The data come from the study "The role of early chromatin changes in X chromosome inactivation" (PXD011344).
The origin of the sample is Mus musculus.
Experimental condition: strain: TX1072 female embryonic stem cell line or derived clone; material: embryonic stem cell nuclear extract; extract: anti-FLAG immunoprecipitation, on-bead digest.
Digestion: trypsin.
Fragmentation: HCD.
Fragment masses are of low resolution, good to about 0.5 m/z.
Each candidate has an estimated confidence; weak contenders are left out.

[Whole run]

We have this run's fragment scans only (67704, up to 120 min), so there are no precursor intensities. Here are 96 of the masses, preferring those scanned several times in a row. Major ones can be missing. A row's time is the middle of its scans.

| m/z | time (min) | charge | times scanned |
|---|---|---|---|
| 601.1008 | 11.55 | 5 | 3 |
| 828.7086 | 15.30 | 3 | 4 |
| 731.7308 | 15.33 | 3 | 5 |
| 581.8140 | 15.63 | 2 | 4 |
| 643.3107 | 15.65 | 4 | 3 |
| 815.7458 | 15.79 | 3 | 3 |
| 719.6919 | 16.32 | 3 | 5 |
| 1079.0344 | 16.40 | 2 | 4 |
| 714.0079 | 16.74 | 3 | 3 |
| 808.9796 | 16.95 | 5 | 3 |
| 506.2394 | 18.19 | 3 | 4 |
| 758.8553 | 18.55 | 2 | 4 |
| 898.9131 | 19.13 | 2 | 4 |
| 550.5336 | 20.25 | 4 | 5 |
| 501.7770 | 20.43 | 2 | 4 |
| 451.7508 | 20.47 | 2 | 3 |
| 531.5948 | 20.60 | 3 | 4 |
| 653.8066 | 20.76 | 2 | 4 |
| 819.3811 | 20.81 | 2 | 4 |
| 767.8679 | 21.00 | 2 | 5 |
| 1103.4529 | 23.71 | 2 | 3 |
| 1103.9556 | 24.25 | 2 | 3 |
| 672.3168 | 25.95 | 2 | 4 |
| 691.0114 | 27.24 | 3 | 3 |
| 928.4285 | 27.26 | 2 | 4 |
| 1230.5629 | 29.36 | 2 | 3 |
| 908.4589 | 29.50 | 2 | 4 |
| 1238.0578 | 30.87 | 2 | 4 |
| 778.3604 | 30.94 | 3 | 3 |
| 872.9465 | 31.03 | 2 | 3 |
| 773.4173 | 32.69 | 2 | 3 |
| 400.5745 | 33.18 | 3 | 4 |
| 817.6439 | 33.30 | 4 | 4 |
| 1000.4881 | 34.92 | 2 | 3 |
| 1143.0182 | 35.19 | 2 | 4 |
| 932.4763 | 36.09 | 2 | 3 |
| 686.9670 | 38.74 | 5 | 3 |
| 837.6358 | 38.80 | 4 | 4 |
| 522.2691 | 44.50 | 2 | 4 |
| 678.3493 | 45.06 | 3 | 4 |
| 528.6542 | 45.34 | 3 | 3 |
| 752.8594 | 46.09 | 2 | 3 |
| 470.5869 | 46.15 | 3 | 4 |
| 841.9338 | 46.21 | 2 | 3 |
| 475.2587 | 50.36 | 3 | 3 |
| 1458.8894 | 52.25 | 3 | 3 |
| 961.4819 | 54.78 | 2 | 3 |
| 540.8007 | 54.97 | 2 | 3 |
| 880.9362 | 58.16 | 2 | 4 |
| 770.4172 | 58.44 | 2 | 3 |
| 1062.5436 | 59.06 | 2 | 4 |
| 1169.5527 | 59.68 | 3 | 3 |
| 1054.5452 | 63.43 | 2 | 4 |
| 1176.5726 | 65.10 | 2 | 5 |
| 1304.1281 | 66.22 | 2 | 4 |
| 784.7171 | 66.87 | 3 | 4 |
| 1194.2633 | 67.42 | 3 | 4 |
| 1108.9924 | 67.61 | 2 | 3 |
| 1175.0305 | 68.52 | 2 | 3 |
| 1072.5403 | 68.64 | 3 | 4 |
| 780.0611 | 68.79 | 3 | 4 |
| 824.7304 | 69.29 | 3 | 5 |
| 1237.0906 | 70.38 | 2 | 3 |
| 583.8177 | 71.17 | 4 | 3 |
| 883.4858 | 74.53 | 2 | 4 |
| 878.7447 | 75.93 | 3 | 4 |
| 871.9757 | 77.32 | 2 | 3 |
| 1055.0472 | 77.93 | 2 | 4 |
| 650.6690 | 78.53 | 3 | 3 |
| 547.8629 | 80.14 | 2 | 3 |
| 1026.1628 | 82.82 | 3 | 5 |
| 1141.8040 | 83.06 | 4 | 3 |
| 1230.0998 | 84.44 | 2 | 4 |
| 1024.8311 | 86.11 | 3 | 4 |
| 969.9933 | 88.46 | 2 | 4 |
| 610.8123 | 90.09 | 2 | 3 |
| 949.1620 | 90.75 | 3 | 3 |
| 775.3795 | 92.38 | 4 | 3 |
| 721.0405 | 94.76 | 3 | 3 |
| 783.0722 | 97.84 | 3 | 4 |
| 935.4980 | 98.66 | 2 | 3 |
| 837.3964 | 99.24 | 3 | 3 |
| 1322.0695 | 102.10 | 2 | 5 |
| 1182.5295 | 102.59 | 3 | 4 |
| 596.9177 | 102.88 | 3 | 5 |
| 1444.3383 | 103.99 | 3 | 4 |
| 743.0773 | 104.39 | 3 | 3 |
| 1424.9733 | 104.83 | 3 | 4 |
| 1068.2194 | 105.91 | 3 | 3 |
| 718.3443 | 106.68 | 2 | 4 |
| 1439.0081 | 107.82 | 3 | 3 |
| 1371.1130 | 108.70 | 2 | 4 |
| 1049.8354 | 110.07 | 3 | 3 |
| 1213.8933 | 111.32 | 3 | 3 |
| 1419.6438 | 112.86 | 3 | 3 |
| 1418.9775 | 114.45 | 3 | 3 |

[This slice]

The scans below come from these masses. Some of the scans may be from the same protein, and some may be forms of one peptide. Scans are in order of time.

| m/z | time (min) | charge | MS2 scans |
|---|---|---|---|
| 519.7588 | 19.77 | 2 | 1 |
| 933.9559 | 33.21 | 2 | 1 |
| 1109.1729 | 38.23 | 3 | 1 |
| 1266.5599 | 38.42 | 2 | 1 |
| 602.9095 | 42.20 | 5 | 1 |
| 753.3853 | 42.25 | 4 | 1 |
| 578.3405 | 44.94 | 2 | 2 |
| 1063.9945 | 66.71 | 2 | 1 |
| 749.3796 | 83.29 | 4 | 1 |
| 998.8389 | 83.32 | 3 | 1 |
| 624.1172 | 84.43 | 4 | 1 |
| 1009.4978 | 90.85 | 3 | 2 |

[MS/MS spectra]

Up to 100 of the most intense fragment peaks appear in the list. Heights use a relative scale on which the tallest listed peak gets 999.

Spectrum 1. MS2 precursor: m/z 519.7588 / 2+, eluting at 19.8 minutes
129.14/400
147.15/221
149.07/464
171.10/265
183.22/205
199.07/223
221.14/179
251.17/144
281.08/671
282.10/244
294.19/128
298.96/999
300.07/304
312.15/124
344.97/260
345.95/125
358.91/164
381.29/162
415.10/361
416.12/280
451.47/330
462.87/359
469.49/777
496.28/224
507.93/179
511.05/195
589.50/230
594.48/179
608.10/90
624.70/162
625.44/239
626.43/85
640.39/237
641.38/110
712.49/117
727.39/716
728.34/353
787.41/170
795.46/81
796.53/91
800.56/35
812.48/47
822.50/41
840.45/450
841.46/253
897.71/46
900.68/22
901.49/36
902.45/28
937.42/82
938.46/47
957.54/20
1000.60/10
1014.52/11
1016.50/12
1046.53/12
Assignments:
y9++: 469.49
y7+: 727.39
y8+: 840.45
y1-H2O+: 129.14
y7+ M+1: 728.34
a2+: 171.10
y8+ M+1: 841.46
y6+: 640.39
y4+: 496.28
b2+: 199.07
y1+: 147.15
parent-H2O++: 511.05
y3+ or b4-H2O+: 381.29
y2+ or b3-H2O+: 294.19
b3+: 312.15
y6+ M+1: 641.38
y9+: 937.42
y9+ M+1: 938.46
y8-H2O+: 822.50
Assignment: TPLSGSDSFK, probability 99%
Protein: SR-related CTD-associated factor 11 (Scaf11, E9PZM7)

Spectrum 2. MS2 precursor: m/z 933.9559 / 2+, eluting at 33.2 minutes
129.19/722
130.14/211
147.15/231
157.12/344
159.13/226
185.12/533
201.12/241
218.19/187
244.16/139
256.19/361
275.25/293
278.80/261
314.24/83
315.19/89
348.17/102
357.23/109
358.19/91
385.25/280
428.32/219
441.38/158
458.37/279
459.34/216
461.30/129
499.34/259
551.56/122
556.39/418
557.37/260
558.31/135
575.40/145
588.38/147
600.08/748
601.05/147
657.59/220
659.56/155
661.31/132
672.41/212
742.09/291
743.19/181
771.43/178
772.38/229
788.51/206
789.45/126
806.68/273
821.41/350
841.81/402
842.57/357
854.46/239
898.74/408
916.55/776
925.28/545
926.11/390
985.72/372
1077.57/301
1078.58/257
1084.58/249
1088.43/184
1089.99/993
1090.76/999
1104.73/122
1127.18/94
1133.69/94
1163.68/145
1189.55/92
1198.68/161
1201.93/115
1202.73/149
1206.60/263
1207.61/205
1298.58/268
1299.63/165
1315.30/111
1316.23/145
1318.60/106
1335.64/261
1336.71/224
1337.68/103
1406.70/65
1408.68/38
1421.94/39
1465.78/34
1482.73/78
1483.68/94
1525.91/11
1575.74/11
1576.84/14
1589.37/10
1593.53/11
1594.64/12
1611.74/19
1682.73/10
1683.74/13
Assignments:
y1-H2O+: 129.19
parent-H2O++: 925.28
b2+: 185.12
y14++: 898.74
y13++: 841.81
b3+: 256.19
a2+: 157.12
y8+: 1077.57
y2+: 275.25
y11++: 742.09
b4+: 385.25
y12++: 806.68
y9+: 1206.60
y10+: 1335.64
y8+ M+1: 1078.58
y1+: 147.15
b7-H2O+: 772.38
imm W: 159.13
y10+ M+1: 1336.71
y9+ M+1: 1207.61
y4+: 575.40
b10+: 1163.68
b6+: 661.31
y3+: 461.30
a4+: 357.23
y10-NH3+: 1318.60
y9-NH3+: 1189.55
y11+: 1482.73
b12+: 1406.70
y11-NH3+: 1465.78
y12+: 1611.74
b13-NH3+: 1575.74
Assignment: ALAEFEEKMNENWKK, probability 99%
Protein: Protein FAM133B (Fam133b, Q9CVI2)

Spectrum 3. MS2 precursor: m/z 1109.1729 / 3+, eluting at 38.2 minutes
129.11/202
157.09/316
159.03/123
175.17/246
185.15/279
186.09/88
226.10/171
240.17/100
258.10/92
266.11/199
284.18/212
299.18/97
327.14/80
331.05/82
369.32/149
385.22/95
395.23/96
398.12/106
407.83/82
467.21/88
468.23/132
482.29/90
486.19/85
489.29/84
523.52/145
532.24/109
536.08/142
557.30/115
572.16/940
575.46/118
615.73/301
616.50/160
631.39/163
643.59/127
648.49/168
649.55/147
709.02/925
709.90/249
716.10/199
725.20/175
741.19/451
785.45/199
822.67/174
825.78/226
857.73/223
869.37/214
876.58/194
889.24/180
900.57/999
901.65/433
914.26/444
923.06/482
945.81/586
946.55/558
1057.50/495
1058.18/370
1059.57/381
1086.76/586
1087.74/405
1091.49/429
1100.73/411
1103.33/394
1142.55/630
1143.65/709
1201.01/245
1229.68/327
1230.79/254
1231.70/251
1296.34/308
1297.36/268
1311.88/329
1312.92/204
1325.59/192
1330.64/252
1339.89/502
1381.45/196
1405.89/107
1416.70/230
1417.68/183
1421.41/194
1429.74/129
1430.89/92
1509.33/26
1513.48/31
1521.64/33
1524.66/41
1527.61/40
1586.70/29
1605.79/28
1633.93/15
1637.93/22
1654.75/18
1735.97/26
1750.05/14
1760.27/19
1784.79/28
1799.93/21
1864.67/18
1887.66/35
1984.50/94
Assignments:
y10++: 572.16
y10+: 1142.55
y21++: 1086.76
y11+: 1229.68
a2+ or y1-H2O+: 157.09
b2+: 185.15
y11+ M+1: 1230.79
y1+: 175.17
b3+: 284.18
b3-H2O+: 266.11
y12-NH3+: 1325.59
b6+: 648.49
b6-NH3+: 631.39
y9++: 523.52
b5-NH3+: 468.23
y13+: 1429.74
y4+: 532.24
y2-H2O+: 258.10
y13+ M+1: 1430.89
b5-H2O+: 467.21
y29++: 1521.64
b16-NH3+: 1605.79
y17-NH3+: 1799.93
Assignment: SPVSNYSECDAPGNSNSSVSISPPAESEKQTR isolated at M+1, probability 60% or SPVSNYSECDAPGN(deam)SNSSVSISPPAESEKQTR, probability 15% or SPVSNYSECDAPGNSN(deam)SSVSISPPAESEKQTR, probability 10%
A deamidated peptide is hard to tell from a heavier isotope of the unmodified one.
Protein: SR-related CTD-associated factor 11 (Scaf11, E9PZM7)

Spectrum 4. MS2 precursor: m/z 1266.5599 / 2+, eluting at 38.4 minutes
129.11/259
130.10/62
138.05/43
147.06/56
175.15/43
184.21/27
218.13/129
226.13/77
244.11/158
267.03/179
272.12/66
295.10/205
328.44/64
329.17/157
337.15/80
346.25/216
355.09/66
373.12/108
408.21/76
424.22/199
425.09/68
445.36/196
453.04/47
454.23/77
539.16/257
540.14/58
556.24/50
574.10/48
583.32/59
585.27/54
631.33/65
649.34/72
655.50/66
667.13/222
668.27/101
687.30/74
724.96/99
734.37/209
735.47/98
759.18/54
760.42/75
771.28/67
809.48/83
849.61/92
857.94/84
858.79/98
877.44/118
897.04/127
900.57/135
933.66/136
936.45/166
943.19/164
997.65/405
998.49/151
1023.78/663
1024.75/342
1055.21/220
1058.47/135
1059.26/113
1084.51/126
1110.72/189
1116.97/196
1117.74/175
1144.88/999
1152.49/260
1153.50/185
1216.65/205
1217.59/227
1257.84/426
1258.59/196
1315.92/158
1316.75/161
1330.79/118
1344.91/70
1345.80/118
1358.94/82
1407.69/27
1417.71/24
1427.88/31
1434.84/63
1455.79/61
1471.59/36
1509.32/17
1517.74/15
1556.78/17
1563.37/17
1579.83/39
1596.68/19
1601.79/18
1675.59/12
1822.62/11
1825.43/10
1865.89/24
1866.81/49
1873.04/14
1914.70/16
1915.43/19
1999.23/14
Assignments:
parent-H2O++: 1257.84
y19++: 997.65
y11+: 1152.49
y1-H2O+: 129.11
b4+: 539.16
y20++: 1055.21
y3+: 346.25
y7+: 734.37
b2+: 295.10
b3+: 424.22
y4+: 445.36
y21-H2O++: 1110.72
y11+ M+1: 1153.50
a2+: 267.03
y9+: 936.45
y3-NH3+: 329.17
y18++: 933.66
y2+: 218.13
b7+: 877.44
y7+ M+1: 735.47
b5-H2O+: 649.34
b3+ M+1: 425.09
y6+: 631.33
b4+ M+1: 540.14
y1+: 147.06
y5-H2O+: 556.24
b14-NH3+: 1579.83
y18+: 1865.89
b14+: 1596.68
Assignment: MYEDKPLSSESLSESDCGEVQAK, probability 99%
Protein: Protein FAM133B (Fam133b, Q9CVI2)

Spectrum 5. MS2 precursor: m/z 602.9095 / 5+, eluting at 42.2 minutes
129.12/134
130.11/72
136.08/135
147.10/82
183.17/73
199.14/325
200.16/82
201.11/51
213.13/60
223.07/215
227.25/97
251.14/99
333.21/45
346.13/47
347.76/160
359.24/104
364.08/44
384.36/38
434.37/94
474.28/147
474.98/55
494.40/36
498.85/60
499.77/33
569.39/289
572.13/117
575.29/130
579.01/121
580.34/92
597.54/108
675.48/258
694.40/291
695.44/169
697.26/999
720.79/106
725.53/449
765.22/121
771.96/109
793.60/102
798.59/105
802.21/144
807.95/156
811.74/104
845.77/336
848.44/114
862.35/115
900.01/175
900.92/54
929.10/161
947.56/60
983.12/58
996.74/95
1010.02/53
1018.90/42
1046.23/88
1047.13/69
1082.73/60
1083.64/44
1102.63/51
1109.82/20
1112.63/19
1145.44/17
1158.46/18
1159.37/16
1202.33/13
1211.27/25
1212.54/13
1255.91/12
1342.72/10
Assignments:
y21+++: 845.77
a2+: 199.14
y6+: 694.40
y22+++: 900.01
y6+ M+1: 695.44
y23+++: 929.10
y6++: 347.76
y20+++: 807.95
imm Y: 136.08
y1-H2O+: 129.12
y14+++: 575.29
y14++: 862.35
y13++ or y7+: 793.60
b2+: 227.25
y4+: 434.37
b10++ or y5-NH3+: 580.34
y1+: 147.10
a8+: 947.56
y18++: 1082.73
y16++: 983.12
y3+: 333.21
y20++: 1211.27
b18++: 1109.82
y11+: 1342.72
Assignment: LLSYLEKQALEHKDRDDYVPYTGEK, probability 99%
Protein: Tropomodulin-3 (Tmod3, Q9JHJ0)

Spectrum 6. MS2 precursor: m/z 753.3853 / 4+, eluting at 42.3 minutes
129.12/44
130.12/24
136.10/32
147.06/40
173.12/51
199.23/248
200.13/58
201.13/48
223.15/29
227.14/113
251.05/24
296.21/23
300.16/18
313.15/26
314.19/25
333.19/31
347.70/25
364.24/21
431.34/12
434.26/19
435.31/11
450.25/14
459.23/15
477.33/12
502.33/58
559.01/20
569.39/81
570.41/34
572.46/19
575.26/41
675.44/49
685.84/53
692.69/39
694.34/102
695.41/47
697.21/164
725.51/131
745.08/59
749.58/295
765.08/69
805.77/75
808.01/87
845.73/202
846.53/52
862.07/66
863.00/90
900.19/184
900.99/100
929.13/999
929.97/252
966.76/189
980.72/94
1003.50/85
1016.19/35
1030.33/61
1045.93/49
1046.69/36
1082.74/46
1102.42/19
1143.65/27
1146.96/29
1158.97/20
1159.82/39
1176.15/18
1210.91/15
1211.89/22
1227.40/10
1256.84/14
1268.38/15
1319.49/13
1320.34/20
The same neutral mass as scan 5, at another charge and at about the same time. Recurring here: scan 5's y6+, y6++, y14++, y18++, y20+++, y21+++, y22+++ and y23+++.
Assignments:
y23+++: 929.13
a2+: 199.23
y21+++: 845.73
y24+++: 966.76
y22+++: 900.19
b2+: 227.14
y6+: 694.34
y20+++: 808.01
y14-H2O+++ or y14-NH3+++: 569.39
y14++: 862.07
y6+ M+1: 695.41
y18++: 1082.74
y1-H2O+: 129.12
y1+: 147.06
b10+: 1159.82
imm Y: 136.10
y3+: 333.19
y6++: 347.70
b3-H2O+: 296.21
Assignment: LLSYLEKQALEHKDRDDYVPYTGEK, probability 99%
Protein: Tropomodulin-3 (Tmod3, Q9JHJ0)

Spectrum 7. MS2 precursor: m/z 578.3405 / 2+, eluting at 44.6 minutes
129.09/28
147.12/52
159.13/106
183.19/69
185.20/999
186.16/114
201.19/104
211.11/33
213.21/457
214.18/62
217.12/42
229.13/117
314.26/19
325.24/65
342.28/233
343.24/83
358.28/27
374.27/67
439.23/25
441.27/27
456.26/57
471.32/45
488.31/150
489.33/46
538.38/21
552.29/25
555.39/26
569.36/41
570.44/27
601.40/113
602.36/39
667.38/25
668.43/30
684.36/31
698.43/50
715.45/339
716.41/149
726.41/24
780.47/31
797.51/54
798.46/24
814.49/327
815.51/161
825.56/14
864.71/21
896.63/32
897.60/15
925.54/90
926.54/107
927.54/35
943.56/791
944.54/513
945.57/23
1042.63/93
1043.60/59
Assignments:
a2+: 185.20
y8+: 943.56
y8+ M+1: 944.54
b2+: 213.21
y6+: 715.45
y7+: 814.49
b3+: 342.28
y7+ M+1: 815.51
y4+: 488.31
y6+ M+1: 716.41
y5+: 601.40
y8-NH3+: 926.54
y9+: 1042.63
y8-H2O+: 925.54
y3+: 374.27
b3-NH3+: 325.24
y9+ M+1: 1043.60
y7-NH3+: 797.51
y1+: 147.12
y6-NH3+: 698.43
y4+ M+1: 489.33
y4-NH3+: 471.32
parent-H2O++: 569.36
y5+ M+1: 602.36
y8-NH3+ M+1: 927.54
b8+: 896.63
b6+: 668.43
y1-H2O+: 129.09
y6++: 358.28
b4+: 441.27
b5+: 555.39
y7-NH3+ M+1: 798.46
b5-NH3+: 538.38
a3+: 314.26
b8+ M+1: 897.60
Assignment: LVEVNLNNIK, probability 99%
Protein: Tropomodulin-3 (Tmod3, Q9JHJ0)

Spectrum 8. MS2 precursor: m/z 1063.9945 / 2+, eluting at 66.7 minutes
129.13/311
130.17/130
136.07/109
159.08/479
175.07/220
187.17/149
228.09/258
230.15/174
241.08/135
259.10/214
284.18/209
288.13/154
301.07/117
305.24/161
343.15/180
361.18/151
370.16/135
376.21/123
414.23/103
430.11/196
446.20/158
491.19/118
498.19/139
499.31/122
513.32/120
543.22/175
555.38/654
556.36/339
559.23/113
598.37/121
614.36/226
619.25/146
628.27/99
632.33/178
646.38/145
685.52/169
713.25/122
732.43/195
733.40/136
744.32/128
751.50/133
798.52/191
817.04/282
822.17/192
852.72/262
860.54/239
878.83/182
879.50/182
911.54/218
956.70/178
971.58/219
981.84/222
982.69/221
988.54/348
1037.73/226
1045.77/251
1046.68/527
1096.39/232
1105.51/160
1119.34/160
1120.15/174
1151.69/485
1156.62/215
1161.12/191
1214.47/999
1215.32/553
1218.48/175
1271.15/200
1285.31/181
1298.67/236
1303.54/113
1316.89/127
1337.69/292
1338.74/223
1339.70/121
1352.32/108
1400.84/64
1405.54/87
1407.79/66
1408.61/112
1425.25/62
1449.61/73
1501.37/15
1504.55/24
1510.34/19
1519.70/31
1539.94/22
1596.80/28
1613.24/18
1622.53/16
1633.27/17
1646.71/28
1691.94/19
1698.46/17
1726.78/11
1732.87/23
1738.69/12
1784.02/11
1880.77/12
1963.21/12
Assignments:
y10+: 1151.69
imm W: 159.08
y9+: 988.54
y1-H2O+: 129.13
y11+: 1337.69
b2+: 228.09
y8+: 860.54
y11+ M+1: 1338.74
y9-NH3+: 971.58
b4+: 430.11
y7+: 732.43
b3+: 343.15
y3+: 305.24
y3-NH3+: 288.13
y6+: 619.25
y4+: 376.21
b5-H2O+: 513.32
y5+: 491.19
imm Y: 136.07
y13+: 1596.80
Assignment: VQDSTMQWYQQLQDASAK, probability 99%
Protein: mRNA export factor GLE1 (Gle1, Q8R322)

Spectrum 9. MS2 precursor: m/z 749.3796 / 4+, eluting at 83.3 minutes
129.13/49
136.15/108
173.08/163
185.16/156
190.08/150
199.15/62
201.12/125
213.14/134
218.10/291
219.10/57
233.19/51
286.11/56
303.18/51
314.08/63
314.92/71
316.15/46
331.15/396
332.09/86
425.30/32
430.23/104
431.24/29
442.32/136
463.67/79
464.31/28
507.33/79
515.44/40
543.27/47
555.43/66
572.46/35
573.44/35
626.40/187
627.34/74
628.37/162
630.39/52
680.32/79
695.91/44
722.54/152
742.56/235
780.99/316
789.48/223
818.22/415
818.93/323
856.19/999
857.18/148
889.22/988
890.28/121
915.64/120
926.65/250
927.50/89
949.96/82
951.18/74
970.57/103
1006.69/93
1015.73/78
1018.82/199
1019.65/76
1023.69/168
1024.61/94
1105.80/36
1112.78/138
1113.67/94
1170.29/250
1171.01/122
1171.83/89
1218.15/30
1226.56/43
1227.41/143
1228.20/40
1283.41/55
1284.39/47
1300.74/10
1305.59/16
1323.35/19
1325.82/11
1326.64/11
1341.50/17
Assignments:
y21+++: 856.19
y20+++: 818.22
b3+: 331.15
b2+: 218.10
y8+ or y23+++: 926.65
y19++: 1170.29
y7+: 789.48
y16++: 1018.82
y6+: 626.40
y3++: 173.08
a6+: 628.37
a2+: 190.08
y18++: 1112.78
y4+: 442.32
b2-NH3+: 201.12
imm Y: 136.15
b4+: 430.23
y9++: 507.33
y6+ M+1: 627.34
y5+: 555.43
y21++: 1283.41
a3+: 303.18
b5+: 543.27
y20++: 1226.56
y4-NH3+: 425.30
b4+ M+1: 431.24
y11+: 1305.59
Assignment: NCIVLIDSTPYRQWYESHYALPLGR, probability 99%
Protein: Small ribosomal subunit protein eS8 (Rps8, P62242)

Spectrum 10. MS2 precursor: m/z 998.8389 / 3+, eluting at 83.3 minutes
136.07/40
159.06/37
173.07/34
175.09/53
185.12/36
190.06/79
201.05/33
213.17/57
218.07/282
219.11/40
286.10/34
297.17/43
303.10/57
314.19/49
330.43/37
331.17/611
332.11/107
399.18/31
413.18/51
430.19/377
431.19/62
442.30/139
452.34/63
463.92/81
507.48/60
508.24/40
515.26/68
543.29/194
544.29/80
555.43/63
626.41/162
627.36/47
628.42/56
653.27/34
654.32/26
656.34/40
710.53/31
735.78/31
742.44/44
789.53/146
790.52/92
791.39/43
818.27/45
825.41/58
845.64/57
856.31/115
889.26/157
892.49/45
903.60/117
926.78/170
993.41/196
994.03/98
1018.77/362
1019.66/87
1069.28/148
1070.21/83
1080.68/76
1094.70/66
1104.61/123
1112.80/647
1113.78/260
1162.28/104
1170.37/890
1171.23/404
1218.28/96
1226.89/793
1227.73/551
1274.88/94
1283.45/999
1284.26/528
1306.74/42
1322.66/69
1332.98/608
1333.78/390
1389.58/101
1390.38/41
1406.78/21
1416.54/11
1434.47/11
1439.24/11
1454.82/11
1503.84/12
The same neutral mass as scan 9, at another charge and at about the same time. Recurring here: that scan's y6+, y7+, y9++, y16++, y18++, y19++, y20++ and y21++.
Assignments:
y21++: 1283.45
y19++: 1170.37
y20++: 1226.89
y18++: 1112.80
b3+: 331.17
y22++: 1332.98
b4+: 430.19
y16++: 1018.77
b2+: 218.07
b5+: 543.29
y23+++ or b15++: 926.78
y6+: 626.41
y17++: 1069.28
y7+: 789.53
y4+: 442.30
y23++: 1389.58
y7+ M+1: 790.52
y8++: 463.92
b5+ M+1: 544.29
a2+: 190.06
b18-H2O++: 1094.70
y5+: 555.43
b4+ M+1: 431.19
y9++: 507.48
b14++: 845.64
a3+: 303.10
a6+: 628.42
y1+: 175.09
b4-NH3+: 413.18
y6+ M+1: 627.36
imm Y: 136.07
b6+: 656.34
imm W: 159.06
y11++: 653.27
y3++: 173.07
b2-NH3+: 201.05
b13+: 1503.84
Assignment: NCIVLIDSTPYRQWYESHYALPLGR, probability 99%
Protein: Small ribosomal subunit protein eS8 (Rps8, P62242)

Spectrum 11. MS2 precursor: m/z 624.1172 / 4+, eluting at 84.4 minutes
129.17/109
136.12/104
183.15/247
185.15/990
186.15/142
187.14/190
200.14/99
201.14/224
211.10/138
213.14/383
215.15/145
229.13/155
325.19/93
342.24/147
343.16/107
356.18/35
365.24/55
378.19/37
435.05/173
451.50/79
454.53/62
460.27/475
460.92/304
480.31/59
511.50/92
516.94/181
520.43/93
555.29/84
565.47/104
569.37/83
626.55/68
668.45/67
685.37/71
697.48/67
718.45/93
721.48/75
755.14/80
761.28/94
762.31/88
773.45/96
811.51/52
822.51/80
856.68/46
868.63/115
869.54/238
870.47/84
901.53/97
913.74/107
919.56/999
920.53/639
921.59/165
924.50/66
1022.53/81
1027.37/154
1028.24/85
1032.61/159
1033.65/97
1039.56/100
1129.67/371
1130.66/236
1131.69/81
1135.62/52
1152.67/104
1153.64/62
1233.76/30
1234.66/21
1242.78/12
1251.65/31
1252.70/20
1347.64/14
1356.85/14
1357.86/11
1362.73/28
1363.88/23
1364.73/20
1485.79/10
Relative to scan 7, this peptide measures about 1337.77 Da heavier. Shared peaks include scan 7's b2+, b3+, b5+ and b6+. Moved by the same mass, divided by the ion's charge: scan 7's y6++ to 1027.37 (y18++ here).
Assignments:
y8+: 919.56
a2+: 185.15
y8+ M+1: 920.53
y8++: 460.27
b2+: 213.14
y10+: 1129.67
y3++: 183.15
y10+ M+1: 1130.66
y2-NH3+: 201.14
y9++: 516.94
y9+: 1032.61
y18++: 1027.37
b3+: 342.24
y1-H2O+: 129.17
y16++: 913.74
y10++ or y15-H2O+++: 565.47
y2-H2O+: 200.14
y8-H2O+: 901.53
y9+ M+1: 1033.65
y20+++: 761.28
y19+++: 718.45
b5+: 555.29
b10++: 569.37
y7+: 822.51
y6+: 721.48
y18+++: 685.37
b11++: 626.55
b6+: 668.45
y4+: 480.31
y3+: 365.24
y15++: 856.68
b11+: 1251.65
b11-H2O+: 1233.76
b11+ M+1: 1252.70
y12+: 1356.85
y11+: 1242.78
y12+ M+1: 1357.86
Assignment: LVEVNLNNIKNIPIPTLKDFAK, probability 99%
Protein: Tropomodulin-3 (Tmod3, Q9JHJ0)

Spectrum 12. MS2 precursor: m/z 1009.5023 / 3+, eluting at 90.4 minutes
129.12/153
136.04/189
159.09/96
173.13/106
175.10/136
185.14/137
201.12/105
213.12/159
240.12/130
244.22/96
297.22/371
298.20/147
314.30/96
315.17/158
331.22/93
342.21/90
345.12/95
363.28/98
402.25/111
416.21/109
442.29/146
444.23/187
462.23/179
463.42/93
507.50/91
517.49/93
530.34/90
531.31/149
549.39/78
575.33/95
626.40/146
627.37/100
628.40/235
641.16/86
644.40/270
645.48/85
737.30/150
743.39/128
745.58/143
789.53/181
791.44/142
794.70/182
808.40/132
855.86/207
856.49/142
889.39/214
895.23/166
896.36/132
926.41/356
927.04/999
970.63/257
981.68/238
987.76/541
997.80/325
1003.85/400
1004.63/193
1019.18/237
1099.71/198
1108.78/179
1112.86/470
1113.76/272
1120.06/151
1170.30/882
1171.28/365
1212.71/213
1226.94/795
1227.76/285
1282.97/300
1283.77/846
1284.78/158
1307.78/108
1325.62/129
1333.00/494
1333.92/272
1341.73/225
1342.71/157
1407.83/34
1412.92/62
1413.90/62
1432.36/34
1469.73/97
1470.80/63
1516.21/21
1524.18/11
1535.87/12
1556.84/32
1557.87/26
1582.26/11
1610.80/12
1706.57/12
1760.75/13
Against scan 10, the neutral mass is about 31.99 Da heavier. The peaks in common include scan 10's y6+, y7+, y9++, y18++, y19++, y20++, y21++ and y22++. Moved by the same mass: scan 10's b3+ to 363.28, b4+ to 462.23, b5+ to 575.33, b13+ to 1535.87.
Assignments:
y19++: 1170.30
y20++: 1226.94
y22++: 1333.00
y18++: 1112.86
parent-H2O+++: 1003.85
y8+: 926.41
y21++: 1282.97
b22++: 1341.73
imm Y: 136.04
b4-H2O+: 444.23
y7+: 789.53
b4+: 462.23
y4+: 442.29
y6+: 626.40
y1+: 175.10
b3+: 363.28
imm W: 159.09
b5+: 575.33
y3+ or b3-H2O+: 345.12
y9++: 507.50
b12+: 1407.83
b13+: 1535.87
Assignment: NC(diox)IVLIDSTPYRQWYESHYALPLGR, probability 55%
Protein: Small ribosomal subunit protein eS8 (Rps8, P62242), if the peptide is right

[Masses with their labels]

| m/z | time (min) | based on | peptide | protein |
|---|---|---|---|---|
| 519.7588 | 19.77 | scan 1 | TPLSGSDSFK | Scaf11 |
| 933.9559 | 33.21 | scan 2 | ALAEFEEKMNENWKK | Fam133b |
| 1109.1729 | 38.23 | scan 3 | SPVSNYSECDAPGNSNSSVSISPPAESEKQTR isolated at M+1 (uncertain) | Scaf11 |
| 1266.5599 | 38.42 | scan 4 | MYEDKPLSSESLSESDCGEVQAK | Fam133b |
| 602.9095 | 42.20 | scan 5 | LLSYLEKQALEHKDRDDYVPYTGEK | Tmod3 |
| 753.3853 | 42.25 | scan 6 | LLSYLEKQALEHKDRDDYVPYTGEK | Tmod3 |
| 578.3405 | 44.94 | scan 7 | LVEVNLNNIK | Tmod3 |
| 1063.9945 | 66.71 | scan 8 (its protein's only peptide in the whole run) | VQDSTMQWYQQLQDASAK | Gle1 (rests on one peptide) |
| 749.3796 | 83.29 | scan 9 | NCIVLIDSTPYRQWYESHYALPLGR | Rps8 |
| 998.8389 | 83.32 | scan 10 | NCIVLIDSTPYRQWYESHYALPLGR | Rps8 |
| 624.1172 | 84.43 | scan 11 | LVEVNLNNIKNIPIPTLKDFAK | Tmod3 |
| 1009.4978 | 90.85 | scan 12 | NC(diox)IVLIDSTPYRQWYESHYALPLGR (uncertain) | Rps8, if the peptide is right |

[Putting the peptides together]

- Scans 1 and 3: 2 peptides of SR-related CTD-associated factor 11 (Scaf11, E9PZM7). These scans cover residues 336-367 and 1124-1133 of its 1456 residues.
- Scans 2 and 4: 2 peptides of Protein FAM133B (Fam133b, Q9CVI2). These scans cover residues 57-71 and 183-205 of its 245 residues.
- Scans 5, 6, 7 and 11: 3 peptides of Tropomodulin-3 (Tmod3, Q9JHJ0). These scans cover residues 69-93 and 200-221 of its 352 residues.